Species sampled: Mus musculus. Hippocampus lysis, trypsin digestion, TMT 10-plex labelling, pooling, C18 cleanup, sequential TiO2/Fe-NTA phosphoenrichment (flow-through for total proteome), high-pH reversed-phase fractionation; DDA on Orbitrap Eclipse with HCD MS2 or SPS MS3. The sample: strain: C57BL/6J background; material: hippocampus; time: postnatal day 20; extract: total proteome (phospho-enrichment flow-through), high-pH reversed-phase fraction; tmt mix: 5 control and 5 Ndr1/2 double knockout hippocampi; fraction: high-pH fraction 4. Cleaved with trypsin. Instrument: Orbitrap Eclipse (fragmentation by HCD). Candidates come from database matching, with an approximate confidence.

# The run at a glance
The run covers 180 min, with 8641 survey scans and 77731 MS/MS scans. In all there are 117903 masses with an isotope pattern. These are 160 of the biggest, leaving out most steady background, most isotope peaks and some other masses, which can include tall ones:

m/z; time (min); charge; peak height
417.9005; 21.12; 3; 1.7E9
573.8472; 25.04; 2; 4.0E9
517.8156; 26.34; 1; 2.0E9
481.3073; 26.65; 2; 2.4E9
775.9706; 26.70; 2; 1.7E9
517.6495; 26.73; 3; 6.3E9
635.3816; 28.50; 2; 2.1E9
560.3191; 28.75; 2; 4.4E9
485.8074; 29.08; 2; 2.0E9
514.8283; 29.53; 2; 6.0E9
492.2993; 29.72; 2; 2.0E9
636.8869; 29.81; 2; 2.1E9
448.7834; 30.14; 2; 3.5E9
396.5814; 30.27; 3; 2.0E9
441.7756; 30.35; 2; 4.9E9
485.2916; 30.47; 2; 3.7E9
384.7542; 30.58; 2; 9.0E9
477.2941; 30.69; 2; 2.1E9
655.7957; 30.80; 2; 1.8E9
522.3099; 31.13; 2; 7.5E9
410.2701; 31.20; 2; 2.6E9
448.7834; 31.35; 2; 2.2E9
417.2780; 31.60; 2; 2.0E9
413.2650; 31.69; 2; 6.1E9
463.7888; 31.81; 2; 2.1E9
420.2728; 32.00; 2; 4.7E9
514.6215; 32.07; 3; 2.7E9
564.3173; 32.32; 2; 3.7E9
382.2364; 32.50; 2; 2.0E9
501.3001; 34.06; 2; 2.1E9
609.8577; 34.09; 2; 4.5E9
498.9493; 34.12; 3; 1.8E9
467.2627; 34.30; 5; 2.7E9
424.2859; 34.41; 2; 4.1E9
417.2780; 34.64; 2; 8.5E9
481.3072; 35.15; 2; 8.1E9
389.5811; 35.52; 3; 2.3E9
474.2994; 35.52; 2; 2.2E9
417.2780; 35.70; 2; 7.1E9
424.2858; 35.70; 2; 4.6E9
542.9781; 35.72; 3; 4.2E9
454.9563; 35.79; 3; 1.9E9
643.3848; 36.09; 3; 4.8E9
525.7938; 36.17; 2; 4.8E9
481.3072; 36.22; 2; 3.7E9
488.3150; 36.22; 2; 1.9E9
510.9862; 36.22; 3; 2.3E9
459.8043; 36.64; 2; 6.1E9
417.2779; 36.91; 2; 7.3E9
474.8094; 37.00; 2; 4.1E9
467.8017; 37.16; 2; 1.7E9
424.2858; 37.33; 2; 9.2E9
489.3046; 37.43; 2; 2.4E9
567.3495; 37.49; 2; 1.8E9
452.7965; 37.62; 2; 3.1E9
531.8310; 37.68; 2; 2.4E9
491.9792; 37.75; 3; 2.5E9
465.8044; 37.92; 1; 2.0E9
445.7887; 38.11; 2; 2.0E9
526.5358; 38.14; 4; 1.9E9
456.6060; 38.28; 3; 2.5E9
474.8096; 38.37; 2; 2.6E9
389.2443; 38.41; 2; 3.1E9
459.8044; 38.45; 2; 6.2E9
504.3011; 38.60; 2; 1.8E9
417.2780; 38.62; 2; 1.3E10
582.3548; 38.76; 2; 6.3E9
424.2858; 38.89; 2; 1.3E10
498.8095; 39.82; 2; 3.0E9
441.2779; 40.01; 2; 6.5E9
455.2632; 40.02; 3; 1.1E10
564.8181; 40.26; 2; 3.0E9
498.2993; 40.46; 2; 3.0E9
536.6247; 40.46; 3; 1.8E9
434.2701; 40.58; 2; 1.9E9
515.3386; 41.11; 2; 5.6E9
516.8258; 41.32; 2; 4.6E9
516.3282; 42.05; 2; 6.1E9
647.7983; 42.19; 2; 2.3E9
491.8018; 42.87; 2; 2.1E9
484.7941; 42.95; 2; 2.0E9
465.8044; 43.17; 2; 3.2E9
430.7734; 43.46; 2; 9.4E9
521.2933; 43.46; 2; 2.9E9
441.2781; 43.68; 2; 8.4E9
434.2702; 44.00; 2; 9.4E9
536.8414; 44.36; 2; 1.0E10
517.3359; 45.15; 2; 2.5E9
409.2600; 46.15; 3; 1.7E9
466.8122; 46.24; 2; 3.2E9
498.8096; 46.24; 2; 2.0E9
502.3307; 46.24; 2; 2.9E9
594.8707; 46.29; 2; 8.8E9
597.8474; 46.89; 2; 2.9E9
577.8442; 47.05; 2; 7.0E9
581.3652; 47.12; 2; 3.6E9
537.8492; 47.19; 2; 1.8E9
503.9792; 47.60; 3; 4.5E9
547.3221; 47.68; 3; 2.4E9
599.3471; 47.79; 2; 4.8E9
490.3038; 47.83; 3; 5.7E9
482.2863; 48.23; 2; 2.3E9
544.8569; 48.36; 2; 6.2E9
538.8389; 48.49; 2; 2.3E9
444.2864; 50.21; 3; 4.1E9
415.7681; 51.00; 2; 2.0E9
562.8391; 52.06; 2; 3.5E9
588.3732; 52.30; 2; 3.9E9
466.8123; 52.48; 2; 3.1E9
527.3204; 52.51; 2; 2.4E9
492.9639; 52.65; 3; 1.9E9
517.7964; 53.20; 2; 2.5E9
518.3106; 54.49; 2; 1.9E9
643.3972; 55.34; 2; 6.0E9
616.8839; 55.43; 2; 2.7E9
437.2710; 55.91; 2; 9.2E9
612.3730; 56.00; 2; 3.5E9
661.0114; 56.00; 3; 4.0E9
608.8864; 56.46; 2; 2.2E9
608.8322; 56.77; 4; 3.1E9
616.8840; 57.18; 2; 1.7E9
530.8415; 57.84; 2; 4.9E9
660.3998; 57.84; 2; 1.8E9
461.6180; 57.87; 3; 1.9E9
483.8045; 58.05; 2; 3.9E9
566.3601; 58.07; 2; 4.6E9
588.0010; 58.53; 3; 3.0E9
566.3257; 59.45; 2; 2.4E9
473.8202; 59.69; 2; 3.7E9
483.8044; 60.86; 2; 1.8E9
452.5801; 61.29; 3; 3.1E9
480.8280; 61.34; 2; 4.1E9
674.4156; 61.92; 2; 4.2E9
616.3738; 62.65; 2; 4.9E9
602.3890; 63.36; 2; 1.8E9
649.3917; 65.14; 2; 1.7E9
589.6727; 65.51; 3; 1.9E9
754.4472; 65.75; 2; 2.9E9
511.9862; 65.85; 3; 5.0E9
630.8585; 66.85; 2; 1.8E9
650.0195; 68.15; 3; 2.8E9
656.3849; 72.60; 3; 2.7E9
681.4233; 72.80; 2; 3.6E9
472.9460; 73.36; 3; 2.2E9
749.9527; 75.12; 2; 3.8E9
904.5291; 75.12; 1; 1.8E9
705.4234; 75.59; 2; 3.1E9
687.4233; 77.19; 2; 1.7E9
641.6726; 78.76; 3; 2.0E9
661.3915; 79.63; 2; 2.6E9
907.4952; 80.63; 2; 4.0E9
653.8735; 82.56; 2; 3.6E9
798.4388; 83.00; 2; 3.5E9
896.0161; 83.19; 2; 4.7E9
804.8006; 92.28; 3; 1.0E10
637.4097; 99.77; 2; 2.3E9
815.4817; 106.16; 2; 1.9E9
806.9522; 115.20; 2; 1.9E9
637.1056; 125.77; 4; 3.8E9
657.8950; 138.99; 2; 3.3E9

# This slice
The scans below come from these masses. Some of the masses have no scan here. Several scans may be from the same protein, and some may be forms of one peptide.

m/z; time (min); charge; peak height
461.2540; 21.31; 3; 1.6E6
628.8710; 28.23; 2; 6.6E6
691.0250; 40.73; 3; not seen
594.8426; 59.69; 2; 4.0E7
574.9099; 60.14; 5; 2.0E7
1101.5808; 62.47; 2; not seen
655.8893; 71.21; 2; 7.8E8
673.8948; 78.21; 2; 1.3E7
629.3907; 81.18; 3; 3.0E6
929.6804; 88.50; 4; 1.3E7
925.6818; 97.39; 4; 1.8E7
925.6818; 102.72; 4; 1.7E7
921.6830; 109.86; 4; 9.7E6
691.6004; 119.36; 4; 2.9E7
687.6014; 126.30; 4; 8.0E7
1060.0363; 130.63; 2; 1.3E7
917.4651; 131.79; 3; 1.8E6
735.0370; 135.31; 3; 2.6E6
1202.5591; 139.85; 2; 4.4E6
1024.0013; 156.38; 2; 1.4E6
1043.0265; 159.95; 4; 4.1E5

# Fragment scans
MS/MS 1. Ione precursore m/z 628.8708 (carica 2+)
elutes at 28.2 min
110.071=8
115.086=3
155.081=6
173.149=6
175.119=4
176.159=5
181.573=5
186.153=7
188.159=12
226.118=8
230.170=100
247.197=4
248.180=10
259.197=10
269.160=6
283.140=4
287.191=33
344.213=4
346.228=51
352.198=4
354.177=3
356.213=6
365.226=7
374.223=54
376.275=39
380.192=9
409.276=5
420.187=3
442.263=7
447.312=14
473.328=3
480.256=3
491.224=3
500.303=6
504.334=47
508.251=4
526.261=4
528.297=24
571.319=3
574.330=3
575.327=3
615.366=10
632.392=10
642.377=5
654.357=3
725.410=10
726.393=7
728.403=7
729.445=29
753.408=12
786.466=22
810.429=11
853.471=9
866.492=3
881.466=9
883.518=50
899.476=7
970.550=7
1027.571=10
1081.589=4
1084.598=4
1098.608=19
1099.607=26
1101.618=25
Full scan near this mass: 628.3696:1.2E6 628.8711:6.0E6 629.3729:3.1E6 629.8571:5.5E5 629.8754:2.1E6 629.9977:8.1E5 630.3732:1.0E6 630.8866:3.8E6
Annotation: 376.275 (y1), 447.312 (y2), 504.334 (y3), 632.392 (y4), 729.445 (y5), 365.226 (y5++), 786.466 (y6), 883.518 (y7), 442.263 (y7++), 970.550 (y8), 287.191 (b1), 374.223 (b2), 528.297 (b4), 753.408 (b6), 810.429 (b7), 881.466 (b8), 615.366 (y4-NH3), 866.492 (y7-NH3), 356.213 (b2-H2O), 259.197 (a1), 346.228 (a2), 500.303 (a4), 725.410 (a6), 853.471 (a8), 155.081 (internal PG), 226.118 (internal PQ), 283.140 (internal GPQ), 354.177 (internal PQGA), 380.192 (internal PGPQ), 508.251 (internal PGPQGA), 230.170 (cleaved tag)
Best match: [+229.1629]-GSPGPQGAK[+229.1629] [near certain, 99%]

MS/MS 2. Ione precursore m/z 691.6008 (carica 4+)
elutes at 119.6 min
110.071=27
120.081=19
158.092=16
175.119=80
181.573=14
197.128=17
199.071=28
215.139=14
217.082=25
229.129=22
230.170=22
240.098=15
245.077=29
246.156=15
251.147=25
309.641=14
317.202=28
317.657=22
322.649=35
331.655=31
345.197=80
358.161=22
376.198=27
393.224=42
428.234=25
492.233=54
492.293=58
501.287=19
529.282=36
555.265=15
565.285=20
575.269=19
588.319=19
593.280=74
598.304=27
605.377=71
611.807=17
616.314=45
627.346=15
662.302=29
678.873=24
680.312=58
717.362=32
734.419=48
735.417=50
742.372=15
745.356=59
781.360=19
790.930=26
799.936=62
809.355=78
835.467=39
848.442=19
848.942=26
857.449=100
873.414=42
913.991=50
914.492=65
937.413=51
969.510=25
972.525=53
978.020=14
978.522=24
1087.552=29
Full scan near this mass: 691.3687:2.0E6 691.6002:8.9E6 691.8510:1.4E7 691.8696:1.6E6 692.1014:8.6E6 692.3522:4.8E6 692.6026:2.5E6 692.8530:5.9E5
Annotation: 175.119 (y1), 246.156 (y2), 393.224 (y3), 492.293 (y4), 605.377 (y5), 734.419 (y6), 835.467 (y7), 972.525 (y8), 1087.552 (y9), 678.873 (y11++), 735.417 (y12++), 799.936 (y13++), 857.449 (y14++), 913.991 (y15++), 978.020 (y16++), 345.197 (b1), 492.233 (b2), 593.280 (b3), 680.312 (b4), 809.355 (b5), 937.413 (b6), 158.092 (y1-NH3), 229.129 (y2-NH3), 376.198 (y3-NH3), 790.930 (y13-H2O++), 848.442 (y14-H2O++), 848.942 (y14-NH3++), 969.510 (y16-NH3++), 428.234 (b2-CH4SO), 529.282 (b3-CH4SO), 575.269 (b3-H2O), 616.314 (b4-CH4SO), 662.302 (b4-H2O), 745.356 (b5-CH4SO), 873.414 (b6-CH4SO), 317.202 (a1), 565.285 (a3), 781.360 (a5), 199.071 (internal SE-H2O), 217.082 (internal SE), 245.077 (internal DE), 358.161 (internal LDE), 110.071 (imm. H), 120.081 (imm. F), 230.170 (cleaved tag), 914.492 (y15++ isotope), 978.522 (y16++ isotope)
Best match: [+229.1629]-DM[+15.9949]TSEQLDEILRDHTEIVFAR [near certain, 99%]

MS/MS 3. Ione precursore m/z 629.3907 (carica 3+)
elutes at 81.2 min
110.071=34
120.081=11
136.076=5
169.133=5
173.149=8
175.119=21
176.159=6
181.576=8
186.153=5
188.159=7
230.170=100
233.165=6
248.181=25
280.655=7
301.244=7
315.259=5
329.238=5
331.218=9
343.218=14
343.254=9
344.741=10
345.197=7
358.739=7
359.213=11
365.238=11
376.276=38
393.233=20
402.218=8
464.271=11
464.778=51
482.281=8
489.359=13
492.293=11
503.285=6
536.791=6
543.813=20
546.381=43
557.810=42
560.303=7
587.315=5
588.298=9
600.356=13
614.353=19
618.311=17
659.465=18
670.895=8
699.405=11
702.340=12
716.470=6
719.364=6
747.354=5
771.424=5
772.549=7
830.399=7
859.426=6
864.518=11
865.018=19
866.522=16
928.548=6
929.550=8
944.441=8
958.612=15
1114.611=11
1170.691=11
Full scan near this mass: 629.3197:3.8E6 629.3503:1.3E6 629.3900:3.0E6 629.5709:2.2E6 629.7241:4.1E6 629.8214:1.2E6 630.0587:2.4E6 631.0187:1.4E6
Annotation: 376.276 (y1), 489.359 (y2), 546.381 (y3), 659.465 (y4), 772.549 (y5), 958.612 (y7), 1170.691 (y9), 359.213 (b1), 716.470 (b2), 358.739 (b2++), 928.548 (b4), 464.778 (b4++), 1114.611 (b6), 557.810 (b6++), 614.353 (b7++), 670.895 (b8++), 699.405 (b9++), 331.218 (a1), 230.170 (cleaved tag)
Best match: [+229.1629]-EK[+229.1629]PDGELLGIK[+229.1629] [near certain, 99%]

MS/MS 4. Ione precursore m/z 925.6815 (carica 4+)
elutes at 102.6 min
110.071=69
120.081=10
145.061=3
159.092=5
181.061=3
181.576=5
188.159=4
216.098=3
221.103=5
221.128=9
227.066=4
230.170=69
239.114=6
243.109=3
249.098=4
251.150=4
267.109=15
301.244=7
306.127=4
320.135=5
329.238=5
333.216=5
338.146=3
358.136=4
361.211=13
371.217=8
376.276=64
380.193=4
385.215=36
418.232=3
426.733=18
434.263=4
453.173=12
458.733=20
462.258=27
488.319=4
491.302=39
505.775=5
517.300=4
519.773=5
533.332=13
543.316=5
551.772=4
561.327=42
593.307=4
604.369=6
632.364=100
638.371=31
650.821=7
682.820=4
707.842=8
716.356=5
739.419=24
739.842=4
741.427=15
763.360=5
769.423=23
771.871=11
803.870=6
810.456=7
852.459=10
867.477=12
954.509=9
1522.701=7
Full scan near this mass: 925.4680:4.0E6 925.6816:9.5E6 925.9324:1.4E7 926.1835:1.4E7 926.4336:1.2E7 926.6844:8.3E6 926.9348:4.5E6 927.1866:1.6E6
Annotation: 376.276 (y1), 491.302 (y2), 638.371 (y3), 739.419 (y4), 810.456 (y5), 867.477 (y6), 954.509 (y7), 361.211 (b1), 462.258 (b2), 561.327 (b3), 632.364 (b4), 769.423 (b5), 385.215 (b5++), 458.733 (b6++), 551.772 (b7++), 682.820 (b9++), 739.842 (b10++), 803.870 (b11++), 543.316 (b3-H2O), 852.459 (b6-CH4SO), 333.216 (a1), 434.263 (a2), 533.332 (a3), 604.369 (a4), 741.427 (a5), 145.061 (internal SG), 216.098 (internal QS), 239.114 (internal HE-CO), 243.109 (internal NQ), 249.098 (internal HE-H2O), 251.150 (internal IH), 267.109 (internal HE), 320.135 (internal HEA-H2O), 338.146 (internal HEA), 358.136 (internal DNQ), 380.193 (internal IHE), 453.173 (internal HEAD), 110.071 (imm. H), 120.081 (imm. F), 159.092 (imm. W), 230.170 (cleaved tag)
Best match: [+229.1629]-MTVAHM[+15.9949]WFDNQIHEADTTEDQSGATFDK[+229.1629] [near certain, 99%]

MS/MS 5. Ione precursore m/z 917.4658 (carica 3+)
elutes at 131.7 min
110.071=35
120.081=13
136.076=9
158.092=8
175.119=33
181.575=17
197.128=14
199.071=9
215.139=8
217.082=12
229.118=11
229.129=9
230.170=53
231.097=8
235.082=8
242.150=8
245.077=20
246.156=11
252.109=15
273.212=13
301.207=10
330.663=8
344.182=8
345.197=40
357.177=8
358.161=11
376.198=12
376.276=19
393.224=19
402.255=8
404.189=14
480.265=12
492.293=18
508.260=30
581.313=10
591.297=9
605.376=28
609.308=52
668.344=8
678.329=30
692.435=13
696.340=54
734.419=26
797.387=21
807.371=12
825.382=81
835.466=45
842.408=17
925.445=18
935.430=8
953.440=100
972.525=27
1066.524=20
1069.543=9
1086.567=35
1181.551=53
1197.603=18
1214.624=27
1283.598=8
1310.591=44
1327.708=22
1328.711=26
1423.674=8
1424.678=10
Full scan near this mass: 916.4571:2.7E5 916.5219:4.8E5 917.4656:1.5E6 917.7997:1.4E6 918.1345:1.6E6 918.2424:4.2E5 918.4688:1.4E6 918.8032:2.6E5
Annotation: 175.119 (y1), 246.156 (y2), 393.224 (y3), 492.293 (y4), 605.376 (y5), 734.419 (y6), 835.466 (y7), 972.525 (y8), 345.197 (b1), 158.092 (y1-NH3), 229.129 (y2-NH3), 376.198 (y3-NH3), 1069.543 (y9-H2O), 344.182 (internal TEI), 357.177 (internal QLD), 358.161 (internal LDE), 110.071 (imm. H), 120.081 (imm. F), 230.170 (cleaved tag)
Best match: [+229.1629]-DMTSEQLDEILRDHTEIVFAR selected as M+3 [toss-up, 60%]; alternatively [+229.1629]-DMTSEQ[+0.9840]LDEILRDHTEIVFAR selected as M+2 [long shot, 25%]

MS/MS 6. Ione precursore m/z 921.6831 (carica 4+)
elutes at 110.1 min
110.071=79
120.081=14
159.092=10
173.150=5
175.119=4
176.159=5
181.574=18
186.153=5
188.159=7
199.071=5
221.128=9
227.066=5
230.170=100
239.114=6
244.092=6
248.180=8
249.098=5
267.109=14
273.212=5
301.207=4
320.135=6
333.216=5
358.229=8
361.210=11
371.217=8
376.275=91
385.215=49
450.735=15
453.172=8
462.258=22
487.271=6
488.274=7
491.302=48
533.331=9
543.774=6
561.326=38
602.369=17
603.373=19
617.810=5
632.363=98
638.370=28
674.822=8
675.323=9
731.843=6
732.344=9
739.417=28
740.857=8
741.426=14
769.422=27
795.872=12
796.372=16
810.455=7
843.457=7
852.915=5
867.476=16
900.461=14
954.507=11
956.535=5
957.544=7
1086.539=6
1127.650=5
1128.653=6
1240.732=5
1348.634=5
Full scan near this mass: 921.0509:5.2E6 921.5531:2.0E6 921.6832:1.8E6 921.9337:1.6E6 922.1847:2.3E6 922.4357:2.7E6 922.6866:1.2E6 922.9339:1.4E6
Against scan 4, this peptide measures about 15.99 Da lighter. Shared peaks include that scan's b5++, y1, y2, y3, y4, y5, y6 and y7. Moved by the same mass, divided by the ion's charge: scan 4's b6++ to 450.735, b7++ to 543.774, b9++ to 674.822, b10++ to 731.843, b11++ to 795.872.
Annotation: 376.275 (y1), 491.302 (y2), 638.370 (y3), 739.417 (y4), 810.455 (y5), 867.476 (y6), 954.507 (y7), 361.210 (b1), 462.258 (b2), 561.326 (b3), 632.363 (b4), 769.422 (b5), 385.215 (b5++), 900.461 (b6), 450.735 (b6++), 1086.539 (b7), 543.774 (b7++), 1348.634 (b9), 674.822 (b9++), 731.843 (b10++), 795.872 (b11++), 333.216 (a1), 533.331 (a3), 741.426 (a5), 239.114 (internal HE-CO), 244.092 (internal DQ), 249.098 (internal HE-H2O), 267.109 (internal HE), 453.172 (internal HEAD), 110.071 (imm. H), 120.081 (imm. F), 159.092 (imm. W), 230.170 (cleaved tag), 675.323 (b9++ isotope), 732.344 (b10++ isotope), 796.372 (b11++ isotope)
Best match: [+229.1629]-MTVAHMWFDNQIHEADTTEDQSGATFDK[+229.1629] [near certain, 99%]

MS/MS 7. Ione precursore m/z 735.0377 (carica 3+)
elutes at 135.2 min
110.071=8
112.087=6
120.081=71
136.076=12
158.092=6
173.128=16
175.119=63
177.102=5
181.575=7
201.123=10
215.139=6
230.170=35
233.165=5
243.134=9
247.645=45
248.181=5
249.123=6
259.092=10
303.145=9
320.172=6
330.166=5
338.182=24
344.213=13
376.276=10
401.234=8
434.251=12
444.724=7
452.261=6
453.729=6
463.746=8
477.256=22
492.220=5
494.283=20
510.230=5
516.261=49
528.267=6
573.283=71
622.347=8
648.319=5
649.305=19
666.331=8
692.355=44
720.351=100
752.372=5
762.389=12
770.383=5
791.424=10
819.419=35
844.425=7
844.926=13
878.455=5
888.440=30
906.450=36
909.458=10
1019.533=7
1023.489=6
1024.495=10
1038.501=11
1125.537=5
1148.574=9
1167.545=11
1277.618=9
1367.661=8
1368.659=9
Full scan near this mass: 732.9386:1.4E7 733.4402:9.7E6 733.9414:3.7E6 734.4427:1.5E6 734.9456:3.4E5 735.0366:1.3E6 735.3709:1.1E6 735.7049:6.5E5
Annotation: 175.119 (y1), 494.283 (y3), 247.645 (y3++), 666.331 (y5), 463.746 (y7++), 528.267 (y8++), 844.425 (y14++), 344.213 (b1), 401.234 (b2), 516.261 (b3), 573.283 (b4), 720.351 (b5), 819.419 (b6), 906.450 (b7), 1019.533 (b8), 1148.574 (b9), 1277.618 (b10), 158.092 (y1-NH3), 477.256 (y3-NH3), 648.319 (y5-H2O), 649.305 (y5-NH3), 762.389 (y6-NH3), 909.458 (y7-NH3), 1038.501 (y8-NH3), 1167.545 (y9-NH3), 1367.661 (y11-NH3), 888.440 (b7-H2O), 692.355 (a5), 791.424 (a6), 878.455 (a7), 173.128 (internal SL-CO), 201.123 (internal SL), 215.139 (internal LE-CO), 243.134 (internal LE), 259.092 (internal EE), 320.172 (internal YR), 330.166 (internal SLE), 492.220 (internal GDYR), 112.087 (imm. R-NH3), 120.081 (imm. F), 136.076 (imm. Y), 230.170 (cleaved tag), 844.926 (y14++ isotope), 1368.659 (y11-NH3 isotope)
Best match: [+229.1629]-NGDGFVSLEEFLGDYRR [near certain, 99%]

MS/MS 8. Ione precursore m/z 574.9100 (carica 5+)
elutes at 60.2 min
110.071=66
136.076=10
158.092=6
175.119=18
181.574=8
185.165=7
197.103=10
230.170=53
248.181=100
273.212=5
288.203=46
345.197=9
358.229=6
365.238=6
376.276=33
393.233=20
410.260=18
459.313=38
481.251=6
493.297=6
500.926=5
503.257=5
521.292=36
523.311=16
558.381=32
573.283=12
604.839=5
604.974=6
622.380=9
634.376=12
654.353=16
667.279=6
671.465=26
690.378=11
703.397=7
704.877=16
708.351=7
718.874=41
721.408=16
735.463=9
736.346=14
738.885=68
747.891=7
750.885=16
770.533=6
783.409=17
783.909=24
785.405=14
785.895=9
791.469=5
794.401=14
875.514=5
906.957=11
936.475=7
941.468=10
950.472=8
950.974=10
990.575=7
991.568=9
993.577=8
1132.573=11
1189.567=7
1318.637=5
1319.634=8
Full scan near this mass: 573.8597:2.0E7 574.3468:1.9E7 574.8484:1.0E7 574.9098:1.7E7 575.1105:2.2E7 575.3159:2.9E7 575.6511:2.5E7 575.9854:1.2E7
Annotation: 376.276 (y1), 523.311 (y2), 622.380 (y3), 735.463 (y4), 393.233 (b1), 521.292 (b2), 634.376 (b3), 721.408 (b4), 750.885 (b10++), 500.926 (b10+++), 794.401 (b11++), 906.957 (b13++), 604.974 (b13+++), 950.472 (b14++), 783.409 (b18+++), 459.313 (y2-CH4SO), 558.381 (y3-CH4SO), 671.465 (y4-CH4SO), 770.533 (y5-CH4SO), 703.397 (b4-H2O), 785.895 (b11-NH3++), 941.468 (b14-H2O++), 365.238 (a1), 493.297 (a2), 110.071 (imm. H), 136.076 (imm. Y), 230.170 (cleaved tag), 950.974 (b14++ isotope)
Best match: [+229.1629]-YQLSIHEREDSPQSHVLVM[+15.9949]K[+229.1629] [near certain, 99%]

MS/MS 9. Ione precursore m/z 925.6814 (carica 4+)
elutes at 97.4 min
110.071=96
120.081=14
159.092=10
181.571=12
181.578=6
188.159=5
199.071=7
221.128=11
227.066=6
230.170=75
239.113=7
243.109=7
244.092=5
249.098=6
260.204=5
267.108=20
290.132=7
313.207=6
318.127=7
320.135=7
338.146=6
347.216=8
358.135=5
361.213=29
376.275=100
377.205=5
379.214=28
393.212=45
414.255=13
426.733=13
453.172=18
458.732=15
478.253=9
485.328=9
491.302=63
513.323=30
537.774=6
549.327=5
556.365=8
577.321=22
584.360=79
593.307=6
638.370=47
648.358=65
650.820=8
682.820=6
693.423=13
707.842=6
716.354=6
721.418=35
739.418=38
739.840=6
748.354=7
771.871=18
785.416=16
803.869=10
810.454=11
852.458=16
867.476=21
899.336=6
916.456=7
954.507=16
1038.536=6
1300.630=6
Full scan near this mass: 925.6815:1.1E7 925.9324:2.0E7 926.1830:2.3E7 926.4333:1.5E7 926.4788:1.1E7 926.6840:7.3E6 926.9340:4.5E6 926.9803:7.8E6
The same precursor as scan 4, but 5 min earlier. A modification may sit on another residue here, which would move the fragments between the two sites. Recurring here: scan 4's b11++, y1, y2, y3, y4, y5, y6 and y7.
Annotation: 376.275 (y1), 491.302 (y2), 638.370 (y3), 739.418 (y4), 810.454 (y5), 867.476 (y6), 954.507 (y7), 377.205 (b1), 478.253 (b2), 577.321 (b3), 648.358 (b4), 785.416 (b5), 393.212 (b5++), 916.456 (b6), 458.732 (b6++), 682.820 (b9++), 739.840 (b10++), 803.869 (b11++), 414.255 (b2-CH4SO), 513.323 (b3-CH4SO), 584.360 (b4-CH4SO), 721.418 (b5-CH4SO), 852.458 (b6-CH4SO), 1038.536 (b7-CH4SO), 1300.630 (b9-CH4SO), 549.327 (a3), 239.113 (internal HE-CO), 243.109 (internal NQ), 244.092 (internal DQ), 249.098 (internal HE-H2O), 267.108 (internal HE), 290.132 (internal MW-CO), 318.127 (internal MW), 320.135 (internal HEA-H2O), 338.146 (internal HEA), 358.135 (internal DNQ), 453.172 (internal HEAD), 110.071 (imm. H), 120.081 (imm. F), 159.092 (imm. W), 230.170 (cleaved tag)
Best match: [+229.1629]-M[+15.9949]TVAHMWFDNQIHEADTTEDQSGATFDK[+229.1629] [near certain, 99%]

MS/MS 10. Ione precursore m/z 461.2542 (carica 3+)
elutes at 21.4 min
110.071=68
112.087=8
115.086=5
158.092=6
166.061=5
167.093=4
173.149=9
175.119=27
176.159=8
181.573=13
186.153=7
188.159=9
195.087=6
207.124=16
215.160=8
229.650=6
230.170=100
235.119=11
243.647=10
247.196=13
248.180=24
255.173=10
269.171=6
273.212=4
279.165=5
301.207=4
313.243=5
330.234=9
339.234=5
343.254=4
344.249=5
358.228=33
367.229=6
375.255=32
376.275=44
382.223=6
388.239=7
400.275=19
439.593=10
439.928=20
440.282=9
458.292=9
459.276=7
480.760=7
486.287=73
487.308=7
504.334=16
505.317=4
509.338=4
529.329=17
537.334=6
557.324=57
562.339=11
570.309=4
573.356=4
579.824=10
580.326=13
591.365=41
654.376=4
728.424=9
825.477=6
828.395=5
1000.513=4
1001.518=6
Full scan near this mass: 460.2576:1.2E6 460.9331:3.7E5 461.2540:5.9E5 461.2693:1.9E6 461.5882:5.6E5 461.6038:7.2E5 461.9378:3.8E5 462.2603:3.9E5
Annotation: 175.119 (y1), 459.276 (y3), 343.254 (b1), 400.275 (b2), 537.334 (b3), 269.171 (b3++), 158.092 (y1-NH3), 570.309 (y4-NH3), 828.395 (y6-NH3), 509.338 (a3), 110.071 (imm. H), 112.087 (imm. R-NH3), 230.170 (cleaved tag)
Best match: [+229.1629]-LGHEEQQRR [long shot, 35%]

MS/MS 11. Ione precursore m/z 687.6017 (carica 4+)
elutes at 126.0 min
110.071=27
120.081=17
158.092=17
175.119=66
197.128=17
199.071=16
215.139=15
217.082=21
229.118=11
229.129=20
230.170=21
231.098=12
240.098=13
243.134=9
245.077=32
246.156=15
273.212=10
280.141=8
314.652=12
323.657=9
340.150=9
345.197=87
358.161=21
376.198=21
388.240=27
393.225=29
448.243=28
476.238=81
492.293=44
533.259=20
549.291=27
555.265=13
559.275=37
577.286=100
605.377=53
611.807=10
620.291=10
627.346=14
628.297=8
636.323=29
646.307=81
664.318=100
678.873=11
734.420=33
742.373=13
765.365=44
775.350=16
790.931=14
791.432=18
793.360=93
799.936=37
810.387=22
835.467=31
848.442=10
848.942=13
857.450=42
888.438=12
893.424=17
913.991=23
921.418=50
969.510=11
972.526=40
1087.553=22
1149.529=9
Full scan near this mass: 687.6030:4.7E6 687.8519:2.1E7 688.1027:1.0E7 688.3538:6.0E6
Relative to scan 2, this peptide measures about 16.00 Da lighter. Recurring here: scan 2's y6, y7, y8, y9, y11++, y13++, y14++ and y15++. Shifted by that mass: scan 2's b2 to 476.238, b3 to 577.286, b4 to 664.318, b5 to 793.360, b6 to 921.418.
Annotation: 175.119 (y1), 246.156 (y2), 393.225 (y3), 492.293 (y4), 605.377 (y5), 734.420 (y6), 835.467 (y7), 972.526 (y8), 1087.553 (y9), 678.873 (y11++), 799.936 (y13++), 857.450 (y14++), 913.991 (y15++), 345.197 (b1), 476.238 (b2), 577.286 (b3), 664.318 (b4), 793.360 (b5), 921.418 (b6), 1149.529 (b8), 888.438 (b13++), 158.092 (y1-NH3), 229.129 (y2-NH3), 376.198 (y3-NH3), 790.931 (y13-H2O++), 848.442 (y14-H2O++), 848.942 (y14-NH3++), 969.510 (y16-NH3++), 559.275 (b3-H2O), 646.307 (b4-H2O), 775.350 (b5-H2O), 448.243 (a2), 549.291 (a3), 636.323 (a4), 765.365 (a5), 893.424 (a6), 199.071 (internal SE-H2O), 215.139 (internal EI-CO), 217.082 (internal SE), 229.118 (internal LD), 231.098 (internal TE), 243.134 (internal EI), 245.077 (internal DE), 340.150 (internal LDE-H2O), 358.161 (internal LDE), 110.071 (imm. H), 120.081 (imm. F), 230.170 (cleaved tag), 791.432 (y13-H2O++ isotope)
Best match: [+229.1629]-DMTSEQLDEILRDHTEIVFAR [near certain, 99%]

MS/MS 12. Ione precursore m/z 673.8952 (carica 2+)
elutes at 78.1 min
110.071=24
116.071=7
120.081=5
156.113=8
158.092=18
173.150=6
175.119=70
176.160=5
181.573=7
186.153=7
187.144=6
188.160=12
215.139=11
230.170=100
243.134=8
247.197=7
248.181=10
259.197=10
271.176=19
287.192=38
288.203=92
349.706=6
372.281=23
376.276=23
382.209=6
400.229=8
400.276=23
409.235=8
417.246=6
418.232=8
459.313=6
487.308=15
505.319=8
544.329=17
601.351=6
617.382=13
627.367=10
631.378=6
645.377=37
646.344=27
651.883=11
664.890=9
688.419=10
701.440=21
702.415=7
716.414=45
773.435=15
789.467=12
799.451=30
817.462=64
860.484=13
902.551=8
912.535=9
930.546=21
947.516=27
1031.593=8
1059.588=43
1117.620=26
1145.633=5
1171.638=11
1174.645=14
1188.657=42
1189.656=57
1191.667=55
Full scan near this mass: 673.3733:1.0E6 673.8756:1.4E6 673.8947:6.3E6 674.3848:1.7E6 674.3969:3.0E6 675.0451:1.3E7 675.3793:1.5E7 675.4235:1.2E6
Annotation: 175.119 (y1), 288.203 (y2), 417.246 (y3), 631.378 (y5), 702.415 (y6), 860.484 (y8), 947.516 (y9), 287.192 (b1), 400.276 (b2), 487.308 (b3), 544.329 (b4), 645.377 (b5), 716.414 (b6), 817.462 (b7), 930.546 (b8), 1059.588 (b9), 158.092 (y1-NH3), 271.176 (y2-NH3), 627.367 (b5-H2O), 799.451 (b7-H2O), 912.535 (b8-H2O), 259.197 (a1), 372.281 (a2), 459.313 (a3), 617.382 (a5), 688.419 (a6), 789.467 (a7), 902.551 (a8), 1031.593 (a9), 664.890 (p-H2O++), 187.144 (internal TL-CO), 215.139 (internal TL), 243.134 (internal LE), 230.170 (cleaved tag)
Best match: [+229.1629]-GLSGTATLELR [near certain, 99%]

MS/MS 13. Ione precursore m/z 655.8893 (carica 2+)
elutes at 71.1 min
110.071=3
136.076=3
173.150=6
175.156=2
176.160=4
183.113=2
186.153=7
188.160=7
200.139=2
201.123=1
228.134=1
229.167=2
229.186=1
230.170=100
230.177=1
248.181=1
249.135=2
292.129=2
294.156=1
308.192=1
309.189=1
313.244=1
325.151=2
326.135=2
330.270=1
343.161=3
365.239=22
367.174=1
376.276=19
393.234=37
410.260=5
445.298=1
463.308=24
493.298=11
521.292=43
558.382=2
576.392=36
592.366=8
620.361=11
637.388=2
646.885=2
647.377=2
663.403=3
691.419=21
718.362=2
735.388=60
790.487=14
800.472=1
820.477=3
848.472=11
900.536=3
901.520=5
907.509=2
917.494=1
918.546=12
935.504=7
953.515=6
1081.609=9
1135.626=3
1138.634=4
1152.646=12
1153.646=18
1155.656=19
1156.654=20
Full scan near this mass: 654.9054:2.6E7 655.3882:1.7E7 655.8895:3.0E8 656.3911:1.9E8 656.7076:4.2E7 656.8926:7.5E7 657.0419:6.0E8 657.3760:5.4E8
Annotation: 376.276 (y1), 463.308 (y2), 576.392 (y3), 691.419 (y4), 790.487 (y5), 918.546 (y6), 393.234 (b1), 521.292 (b2), 620.361 (b3), 735.388 (b4), 848.472 (b5), 935.504 (b6), 445.298 (y2-H2O), 558.382 (y3-H2O), 900.536 (y6-H2O), 901.520 (y6-NH3), 718.362 (b4-NH3), 917.494 (b6-H2O), 365.239 (a1), 493.298 (a2), 592.366 (a3), 820.477 (a5), 907.509 (a6), 646.885 (p-H2O++), 647.377 (p-NH3++), 183.113 (internal LS-H2O), 200.139 (internal QV-CO), 201.123 (internal LS), 228.134 (internal QV), 343.161 (internal QVD), 136.076 (imm. Y), 230.170 (cleaved tag)
Best match: [+229.1629]-YQVDLSK[+229.1629] [near certain, 99%]

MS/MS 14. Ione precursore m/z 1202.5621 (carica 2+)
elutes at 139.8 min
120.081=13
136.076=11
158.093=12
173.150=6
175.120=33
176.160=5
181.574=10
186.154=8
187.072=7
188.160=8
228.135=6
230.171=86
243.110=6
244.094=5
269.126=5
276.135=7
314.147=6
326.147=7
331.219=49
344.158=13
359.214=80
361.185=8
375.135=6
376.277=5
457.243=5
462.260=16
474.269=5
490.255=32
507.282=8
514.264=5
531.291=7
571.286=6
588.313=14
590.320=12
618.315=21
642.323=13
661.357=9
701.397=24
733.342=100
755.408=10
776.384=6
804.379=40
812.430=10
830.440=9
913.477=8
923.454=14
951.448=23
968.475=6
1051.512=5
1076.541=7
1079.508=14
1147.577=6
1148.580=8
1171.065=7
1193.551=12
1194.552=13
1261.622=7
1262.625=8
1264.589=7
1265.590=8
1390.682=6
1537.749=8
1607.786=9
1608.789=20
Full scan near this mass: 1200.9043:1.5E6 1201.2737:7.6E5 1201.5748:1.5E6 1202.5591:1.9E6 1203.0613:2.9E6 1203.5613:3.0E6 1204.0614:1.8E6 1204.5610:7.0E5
Annotation: 175.120 (y1), 361.185 (y3), 474.269 (y4), 531.291 (y5), 588.313 (y6), 701.397 (y7), 830.440 (y8), 359.214 (b1), 490.255 (b2), 618.315 (b3), 733.342 (b4), 804.379 (b5), 951.448 (b6), 1079.508 (b7), 1193.551 (b8), 1264.589 (b9), 158.093 (y1-NH3), 344.158 (y3-NH3), 457.243 (y4-NH3), 514.264 (y5-NH3), 571.286 (y6-NH3), 812.430 (y8-H2O), 913.477 (y9-CH4SO), 1076.541 (y10-CH4SO), 1147.577 (y11-CH4SO), 1194.552 (y11-NH3), 1261.622 (y12-CH4SO), 1607.786 (y15-CH4SO), 331.219 (a1), 462.260 (a2), 590.320 (a3), 776.384 (a5), 923.454 (a6), 1051.512 (a7), 187.072 (internal DA), 228.135 (internal LGG), 243.110 (internal QN), 244.094 (internal QD), 276.135 (internal FQ), 314.147 (internal QNA), 375.135 (internal MQD), 120.081 (imm. F), 136.076 (imm. Y), 230.171 (cleaved tag), 1148.580 (y11-CH4SO isotope), 1262.625 (y12-CH4SO isotope), 1265.590 (b9 isotope)
Best match: [+229.1629]-EMQDAFQNAYM[+15.9949]ELGGLGER [near certain, 99%]

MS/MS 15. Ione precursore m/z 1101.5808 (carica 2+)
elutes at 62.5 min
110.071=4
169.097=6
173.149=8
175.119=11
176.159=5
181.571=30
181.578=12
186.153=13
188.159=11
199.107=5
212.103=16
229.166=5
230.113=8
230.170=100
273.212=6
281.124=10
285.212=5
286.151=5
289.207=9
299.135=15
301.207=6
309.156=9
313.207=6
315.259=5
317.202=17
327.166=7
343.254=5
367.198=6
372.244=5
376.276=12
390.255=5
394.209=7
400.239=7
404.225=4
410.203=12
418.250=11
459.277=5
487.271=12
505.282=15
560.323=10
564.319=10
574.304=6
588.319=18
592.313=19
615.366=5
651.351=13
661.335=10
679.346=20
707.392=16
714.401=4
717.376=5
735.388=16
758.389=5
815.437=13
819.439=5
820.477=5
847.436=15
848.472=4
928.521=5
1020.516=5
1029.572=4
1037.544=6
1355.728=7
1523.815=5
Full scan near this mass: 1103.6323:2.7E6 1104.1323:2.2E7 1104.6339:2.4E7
Annotation: 175.119 (y1), 404.225 (y3), 815.437 (y7), 928.521 (y8), 1029.572 (y9), 1355.728 (y12), 1523.815 (y14), 317.202 (b1), 418.250 (b2), 505.282 (b3), 592.313 (b4), 679.346 (b5), 847.436 (b7), 286.151 (y2-NH3), 400.239 (b2-H2O), 487.271 (b3-H2O), 574.304 (b4-H2O), 661.335 (b5-H2O), 758.389 (b6-H2O), 289.207 (a1), 390.255 (a2), 564.319 (a4), 651.351 (a5), 819.439 (a7), 281.124 (internal PNS-H2O), 299.135 (internal PNS), 309.156 (internal PTQ-H2O), 327.166 (internal PTQ), 367.198 (internal PAPT), 230.170 (cleaved tag)
Best match: [+229.1629]-STSSSPAPTQTLPNSITQR [near certain, 99%]

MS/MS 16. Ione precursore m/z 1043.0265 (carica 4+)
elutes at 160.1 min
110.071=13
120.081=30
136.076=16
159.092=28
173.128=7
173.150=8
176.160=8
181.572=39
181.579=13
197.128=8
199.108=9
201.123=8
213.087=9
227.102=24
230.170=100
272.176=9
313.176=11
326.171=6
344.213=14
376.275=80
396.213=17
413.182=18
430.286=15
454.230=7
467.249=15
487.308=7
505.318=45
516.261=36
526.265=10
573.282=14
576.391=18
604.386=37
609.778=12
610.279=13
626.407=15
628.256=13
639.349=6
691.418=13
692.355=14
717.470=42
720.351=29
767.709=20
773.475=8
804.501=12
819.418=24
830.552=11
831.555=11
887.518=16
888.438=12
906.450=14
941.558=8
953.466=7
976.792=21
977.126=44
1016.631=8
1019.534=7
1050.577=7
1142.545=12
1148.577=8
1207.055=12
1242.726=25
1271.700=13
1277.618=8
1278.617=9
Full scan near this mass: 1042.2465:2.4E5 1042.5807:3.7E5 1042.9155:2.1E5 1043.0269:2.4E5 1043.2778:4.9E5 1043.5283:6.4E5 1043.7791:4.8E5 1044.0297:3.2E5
Compared with scan 7, the neutral mass is about 1965.99 Da heavier. The peaks in common include that scan's b3, b4, b5, b6, b7, b8, b9 and b10.
Annotation: 376.275 (y1), 505.318 (y2), 604.386 (y3), 717.470 (y4), 830.552 (y5), 1016.631 (y6), 1242.726 (y8), 344.213 (b1), 516.261 (b3), 573.282 (b4), 720.351 (b5), 819.418 (b6), 906.450 (b7), 1019.534 (b8), 1148.577 (b9), 1277.618 (b10), 487.308 (y2-H2O), 888.438 (b7-H2O), 692.355 (a5), 173.128 (internal SL-CO), 199.108 (internal PT), 201.123 (internal SL), 213.087 (internal DP), 227.102 (internal PE), 413.182 (internal PEW), 526.265 (internal PEWI), 628.256 (internal PTANED), 639.349 (internal PEWIL), 120.081 (imm. F), 136.076 (imm. Y), 159.092 (imm. W), 230.170 (cleaved tag), 831.555 (y5 isotope), 1278.617 (b10 isotope)
Best match: [+229.1629]-NGDGFVSLEEFLGDYRRDPTANEDPEWILVEK[+229.1629] [near certain, 99%]

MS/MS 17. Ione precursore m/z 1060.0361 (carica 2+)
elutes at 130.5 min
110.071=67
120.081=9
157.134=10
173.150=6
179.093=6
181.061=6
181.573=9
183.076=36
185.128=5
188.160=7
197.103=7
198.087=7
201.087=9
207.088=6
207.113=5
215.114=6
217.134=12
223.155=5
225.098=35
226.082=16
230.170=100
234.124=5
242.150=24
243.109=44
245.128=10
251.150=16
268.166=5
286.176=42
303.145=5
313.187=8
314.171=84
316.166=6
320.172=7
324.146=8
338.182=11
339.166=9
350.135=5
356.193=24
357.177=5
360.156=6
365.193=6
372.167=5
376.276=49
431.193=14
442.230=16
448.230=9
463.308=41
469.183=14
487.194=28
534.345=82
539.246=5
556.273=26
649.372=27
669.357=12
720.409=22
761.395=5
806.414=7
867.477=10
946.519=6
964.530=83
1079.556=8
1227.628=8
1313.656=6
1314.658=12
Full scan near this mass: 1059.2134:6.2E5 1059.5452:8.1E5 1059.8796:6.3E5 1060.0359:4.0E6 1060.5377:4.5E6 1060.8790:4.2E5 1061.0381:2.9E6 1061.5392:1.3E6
Annotation: 376.276 (y1), 463.308 (y2), 534.345 (y3), 649.372 (y4), 720.409 (y5), 867.477 (y6), 964.530 (y7), 1079.556 (y8), 1313.656 (y10), 201.087 (b2), 314.171 (b3), 442.230 (b4), 556.273 (b5), 669.357 (b6), 806.414 (b7), 946.519 (y7-H2O), 183.076 (b2-H2O), 539.246 (b5-NH3), 286.176 (a3), 157.134 (internal AI-CO), 185.128 (internal AI), 197.103 (internal HS-CO), 207.088 (internal HS-H2O), 215.114 (internal QN-CO), 217.134 (internal PF-CO), 223.155 (internal LH-CO), 225.098 (internal HS), 242.150 (internal IQ), 243.109 (internal QN), 245.128 (internal PF), 251.150 (internal LH), 313.187 (internal AIQ), 316.166 (internal PFA), 320.172 (internal LHS-H2O), 338.182 (internal LHS), 350.135 (internal SFD), 356.193 (internal IQN), 360.156 (internal FDP), 365.193 (internal NLH), 372.167 (internal HSF), 431.193 (internal DPFA), 487.194 (internal HSFD), 110.071 (imm. H), 120.081 (imm. F), 230.170 (cleaved tag)
Best match: [+42.0106]-SAIQNLHSFDPFADASK[+229.1629] [near certain, 99%]

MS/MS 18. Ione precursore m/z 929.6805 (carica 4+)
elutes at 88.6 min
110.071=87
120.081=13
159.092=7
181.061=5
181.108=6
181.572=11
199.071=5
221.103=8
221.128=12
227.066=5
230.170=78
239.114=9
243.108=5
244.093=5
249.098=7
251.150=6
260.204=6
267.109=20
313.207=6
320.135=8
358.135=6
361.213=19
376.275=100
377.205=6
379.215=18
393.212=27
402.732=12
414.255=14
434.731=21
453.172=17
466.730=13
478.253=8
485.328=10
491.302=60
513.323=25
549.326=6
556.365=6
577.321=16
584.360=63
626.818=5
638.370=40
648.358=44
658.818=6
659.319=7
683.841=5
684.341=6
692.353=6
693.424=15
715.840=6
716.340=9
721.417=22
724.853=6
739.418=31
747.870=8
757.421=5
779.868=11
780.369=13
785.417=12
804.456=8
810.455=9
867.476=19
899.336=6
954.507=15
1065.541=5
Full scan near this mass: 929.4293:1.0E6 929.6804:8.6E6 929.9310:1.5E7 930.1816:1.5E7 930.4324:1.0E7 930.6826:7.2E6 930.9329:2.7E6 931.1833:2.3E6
Compared with scan 4, this peptide measures about 16.00 Da heavier. The peaks in common include scan 4's y1, y2, y3, y4, y5, y6 and y7. Moved by the same mass: scan 4's b1 to 377.205, b2 to 478.253, b3 to 577.321, b4 to 648.358, b5 to 785.417.
Annotation: 376.275 (y1), 491.302 (y2), 638.370 (y3), 739.418 (y4), 810.455 (y5), 867.476 (y6), 954.507 (y7), 377.205 (b1), 478.253 (b2), 577.321 (b3), 648.358 (b4), 785.417 (b5), 393.212 (b5++), 466.730 (b6++), 1065.541 (y8-NH3), 414.255 (b2-CH4SO), 513.323 (b3-CH4SO), 584.360 (b4-CH4SO), 721.417 (b5-CH4SO), 549.326 (a3), 757.421 (a5), 239.114 (internal HE-CO), 243.108 (internal NQ), 244.093 (internal DQ), 249.098 (internal HE-H2O), 251.150 (internal IH), 267.109 (internal HE), 358.135 (internal DNQ), 453.172 (internal HEAD), 110.071 (imm. H), 120.081 (imm. F), 159.092 (imm. W), 230.170 (cleaved tag)
Best match: [+229.1629]-M[+15.9949]TVAHM[+15.9949]WFDNQIHEADTTEDQSGATFDK[+229.1629] [very likely, 90%]

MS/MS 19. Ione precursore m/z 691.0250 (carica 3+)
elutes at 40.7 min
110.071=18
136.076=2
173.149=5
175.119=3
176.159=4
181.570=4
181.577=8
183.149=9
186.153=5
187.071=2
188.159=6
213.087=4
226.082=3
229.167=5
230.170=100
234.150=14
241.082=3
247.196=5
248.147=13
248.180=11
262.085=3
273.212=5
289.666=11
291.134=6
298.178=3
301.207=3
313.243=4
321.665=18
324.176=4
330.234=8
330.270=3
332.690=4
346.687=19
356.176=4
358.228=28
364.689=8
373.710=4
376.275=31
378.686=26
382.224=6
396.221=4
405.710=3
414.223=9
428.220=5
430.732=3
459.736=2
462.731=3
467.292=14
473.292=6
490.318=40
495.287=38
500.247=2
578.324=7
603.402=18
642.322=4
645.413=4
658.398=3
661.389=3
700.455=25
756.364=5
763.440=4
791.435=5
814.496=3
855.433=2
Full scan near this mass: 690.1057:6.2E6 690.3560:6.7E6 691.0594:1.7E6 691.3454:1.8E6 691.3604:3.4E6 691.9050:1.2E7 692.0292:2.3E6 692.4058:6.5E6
Annotation: 376.275 (y1), 490.318 (y2), 603.402 (y3), 700.455 (y4), 814.496 (y5), 358.228 (b1), 495.287 (b2), 248.147 (b2++), 642.322 (b3), 321.665 (b3++), 756.364 (b4), 378.686 (b4++), 855.433 (b5), 428.220 (b5++), 500.247 (b7++), 473.292 (y2-NH3), 578.324 (b3-CH4SO), 791.435 (b5-CH4SO), 462.731 (b6-H2O++), 330.234 (a1), 467.292 (a2), 187.071 (internal GE), 262.085 (internal M[+15.9949]N), 110.071 (imm. H), 230.170 (cleaved tag)
Best match: [+229.1629]-QHM[+15.9949]NVSGEENPLNK[+229.1629] [near certain, 99%]

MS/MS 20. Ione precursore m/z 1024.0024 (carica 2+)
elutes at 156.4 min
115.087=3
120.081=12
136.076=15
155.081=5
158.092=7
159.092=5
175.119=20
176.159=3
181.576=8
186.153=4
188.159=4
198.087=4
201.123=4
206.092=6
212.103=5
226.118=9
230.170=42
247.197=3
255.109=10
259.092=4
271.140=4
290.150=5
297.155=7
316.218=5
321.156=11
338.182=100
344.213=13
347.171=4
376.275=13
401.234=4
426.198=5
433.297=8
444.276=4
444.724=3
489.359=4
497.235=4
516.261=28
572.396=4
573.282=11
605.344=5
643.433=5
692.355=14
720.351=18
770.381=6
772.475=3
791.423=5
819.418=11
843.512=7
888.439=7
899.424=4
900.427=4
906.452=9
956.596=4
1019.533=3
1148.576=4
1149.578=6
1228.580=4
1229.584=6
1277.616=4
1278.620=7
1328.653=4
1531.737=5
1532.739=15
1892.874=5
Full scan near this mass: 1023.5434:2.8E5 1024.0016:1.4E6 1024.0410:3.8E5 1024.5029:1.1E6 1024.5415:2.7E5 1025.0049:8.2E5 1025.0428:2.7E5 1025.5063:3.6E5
Compared with scan 7, this peptide measures about 156.10 Da lighter. Recurring here: scan 7's b4, b5, b6, b7, b8, b9, b10 and y1. Shifted by that mass: scan 7's y3 to 338.182 (y2 here).
Annotation: 175.119 (y1), 338.182 (y2), 770.381 (y6), 899.424 (y7), 1228.580 (y10), 1531.737 (y13), 344.213 (b1), 401.234 (b2), 516.261 (b3), 573.282 (b4), 720.351 (b5), 819.418 (b6), 906.452 (b7), 1019.533 (b8), 1148.576 (b9), 1277.616 (b10), 158.092 (y1-NH3), 321.156 (y2-NH3), 888.439 (b7-H2O), 316.218 (a1), 692.355 (a5), 791.423 (a6), 201.123 (internal SL), 259.092 (internal EE), 120.081 (imm. F), 136.076 (imm. Y), 230.170 (cleaved tag), 900.427 (y7 isotope), 1149.578 (b9 isotope)
Best match: [+229.1629]-NGDGFVSLEEFLGDYR [near certain, 99%]

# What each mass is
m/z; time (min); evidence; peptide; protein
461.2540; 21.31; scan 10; [+229.1629]-LGHEEQQRR (only a guess); Rcn2, if the peptide is right
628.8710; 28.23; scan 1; [+229.1629]-GSPGPQGAK[+229.1629]; Tcof1
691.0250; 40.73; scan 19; [+229.1629]-QHM[+15.9949]NVSGEENPLNK[+229.1629]; Rnpep
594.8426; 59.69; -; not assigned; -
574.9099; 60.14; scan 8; [+229.1629]-YQLSIHEREDSPQSHVLVM[+15.9949]K[+229.1629]; Atp1a2
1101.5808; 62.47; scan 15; [+229.1629]-STSSSPAPTQTLPNSITQR; Tcof1
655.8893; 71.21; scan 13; [+229.1629]-YQVDLSK[+229.1629]; Atp1a2
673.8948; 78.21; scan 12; [+229.1629]-GLSGTATLELR; Rnpep
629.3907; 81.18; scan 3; [+229.1629]-EK[+229.1629]PDGELLGIK[+229.1629]; Tcof1
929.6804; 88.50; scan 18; [+229.1629]-M[+15.9949]TVAHM[+15.9949]WFDNQIHEADTTEDQSGATFDK[+229.1629]; Atp1a2
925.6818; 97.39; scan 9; [+229.1629]-M[+15.9949]TVAHMWFDNQIHEADTTEDQSGATFDK[+229.1629]; Atp1a2
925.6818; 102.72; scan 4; [+229.1629]-MTVAHM[+15.9949]WFDNQIHEADTTEDQSGATFDK[+229.1629]; Atp1a2
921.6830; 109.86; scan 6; [+229.1629]-MTVAHMWFDNQIHEADTTEDQSGATFDK[+229.1629]; Atp1a2
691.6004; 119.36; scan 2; [+229.1629]-DM[+15.9949]TSEQLDEILRDHTEIVFAR; Atp1a2
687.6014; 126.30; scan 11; [+229.1629]-DMTSEQLDEILRDHTEIVFAR; Atp1a2
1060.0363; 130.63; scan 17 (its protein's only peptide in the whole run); [+42.0106]-SAIQNLHSFDPFADASK[+229.1629]; Eif1 (rests on one peptide)
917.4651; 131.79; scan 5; [+229.1629]-DMTSEQLDEILRDHTEIVFAR selected as M+3 (uncertain); Atp1a2
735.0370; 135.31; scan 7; [+229.1629]-NGDGFVSLEEFLGDYRR; Rcn2
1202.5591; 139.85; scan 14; [+229.1629]-EMQDAFQNAYM[+15.9949]ELGGLGER; Atp1a2
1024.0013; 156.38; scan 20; [+229.1629]-NGDGFVSLEEFLGDYR; Rcn2
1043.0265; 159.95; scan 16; [+229.1629]-NGDGFVSLEEFLGDYRRDPTANEDPEWILVEK[+229.1629]; Rcn2

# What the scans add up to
- Scans 1, 3 and 15: 3 peptides of Treacle protein (Tcof1, O08784). These scans cover residues 1124-1142 and 1241-1260 of its 1320 residues.
- Scans 2, 4, 5, 6, 8, 9, 11, 13, 14 and 18: 5 peptides of Sodium/potassium-transporting ATPase subunit alpha-2 (Atp1a2, Q6PIE5). These scans cover residues 53-59, 384-411, 486-505, 530-548 and 669-689 of its 1020 residues.
- Scans 7, 16 and 20: 3 peptides of Reticulocalbin-2 (Rcn2, Q8BP92). These scans cover residues 204-235 of its 320 residues. Scan 10 may belong here too.
- Scans 12 and 19: 2 peptides of Aminopeptidase B (Rnpep, Q8VCT3). These scans cover residues 58-68 and 381-394 of its 650 residues.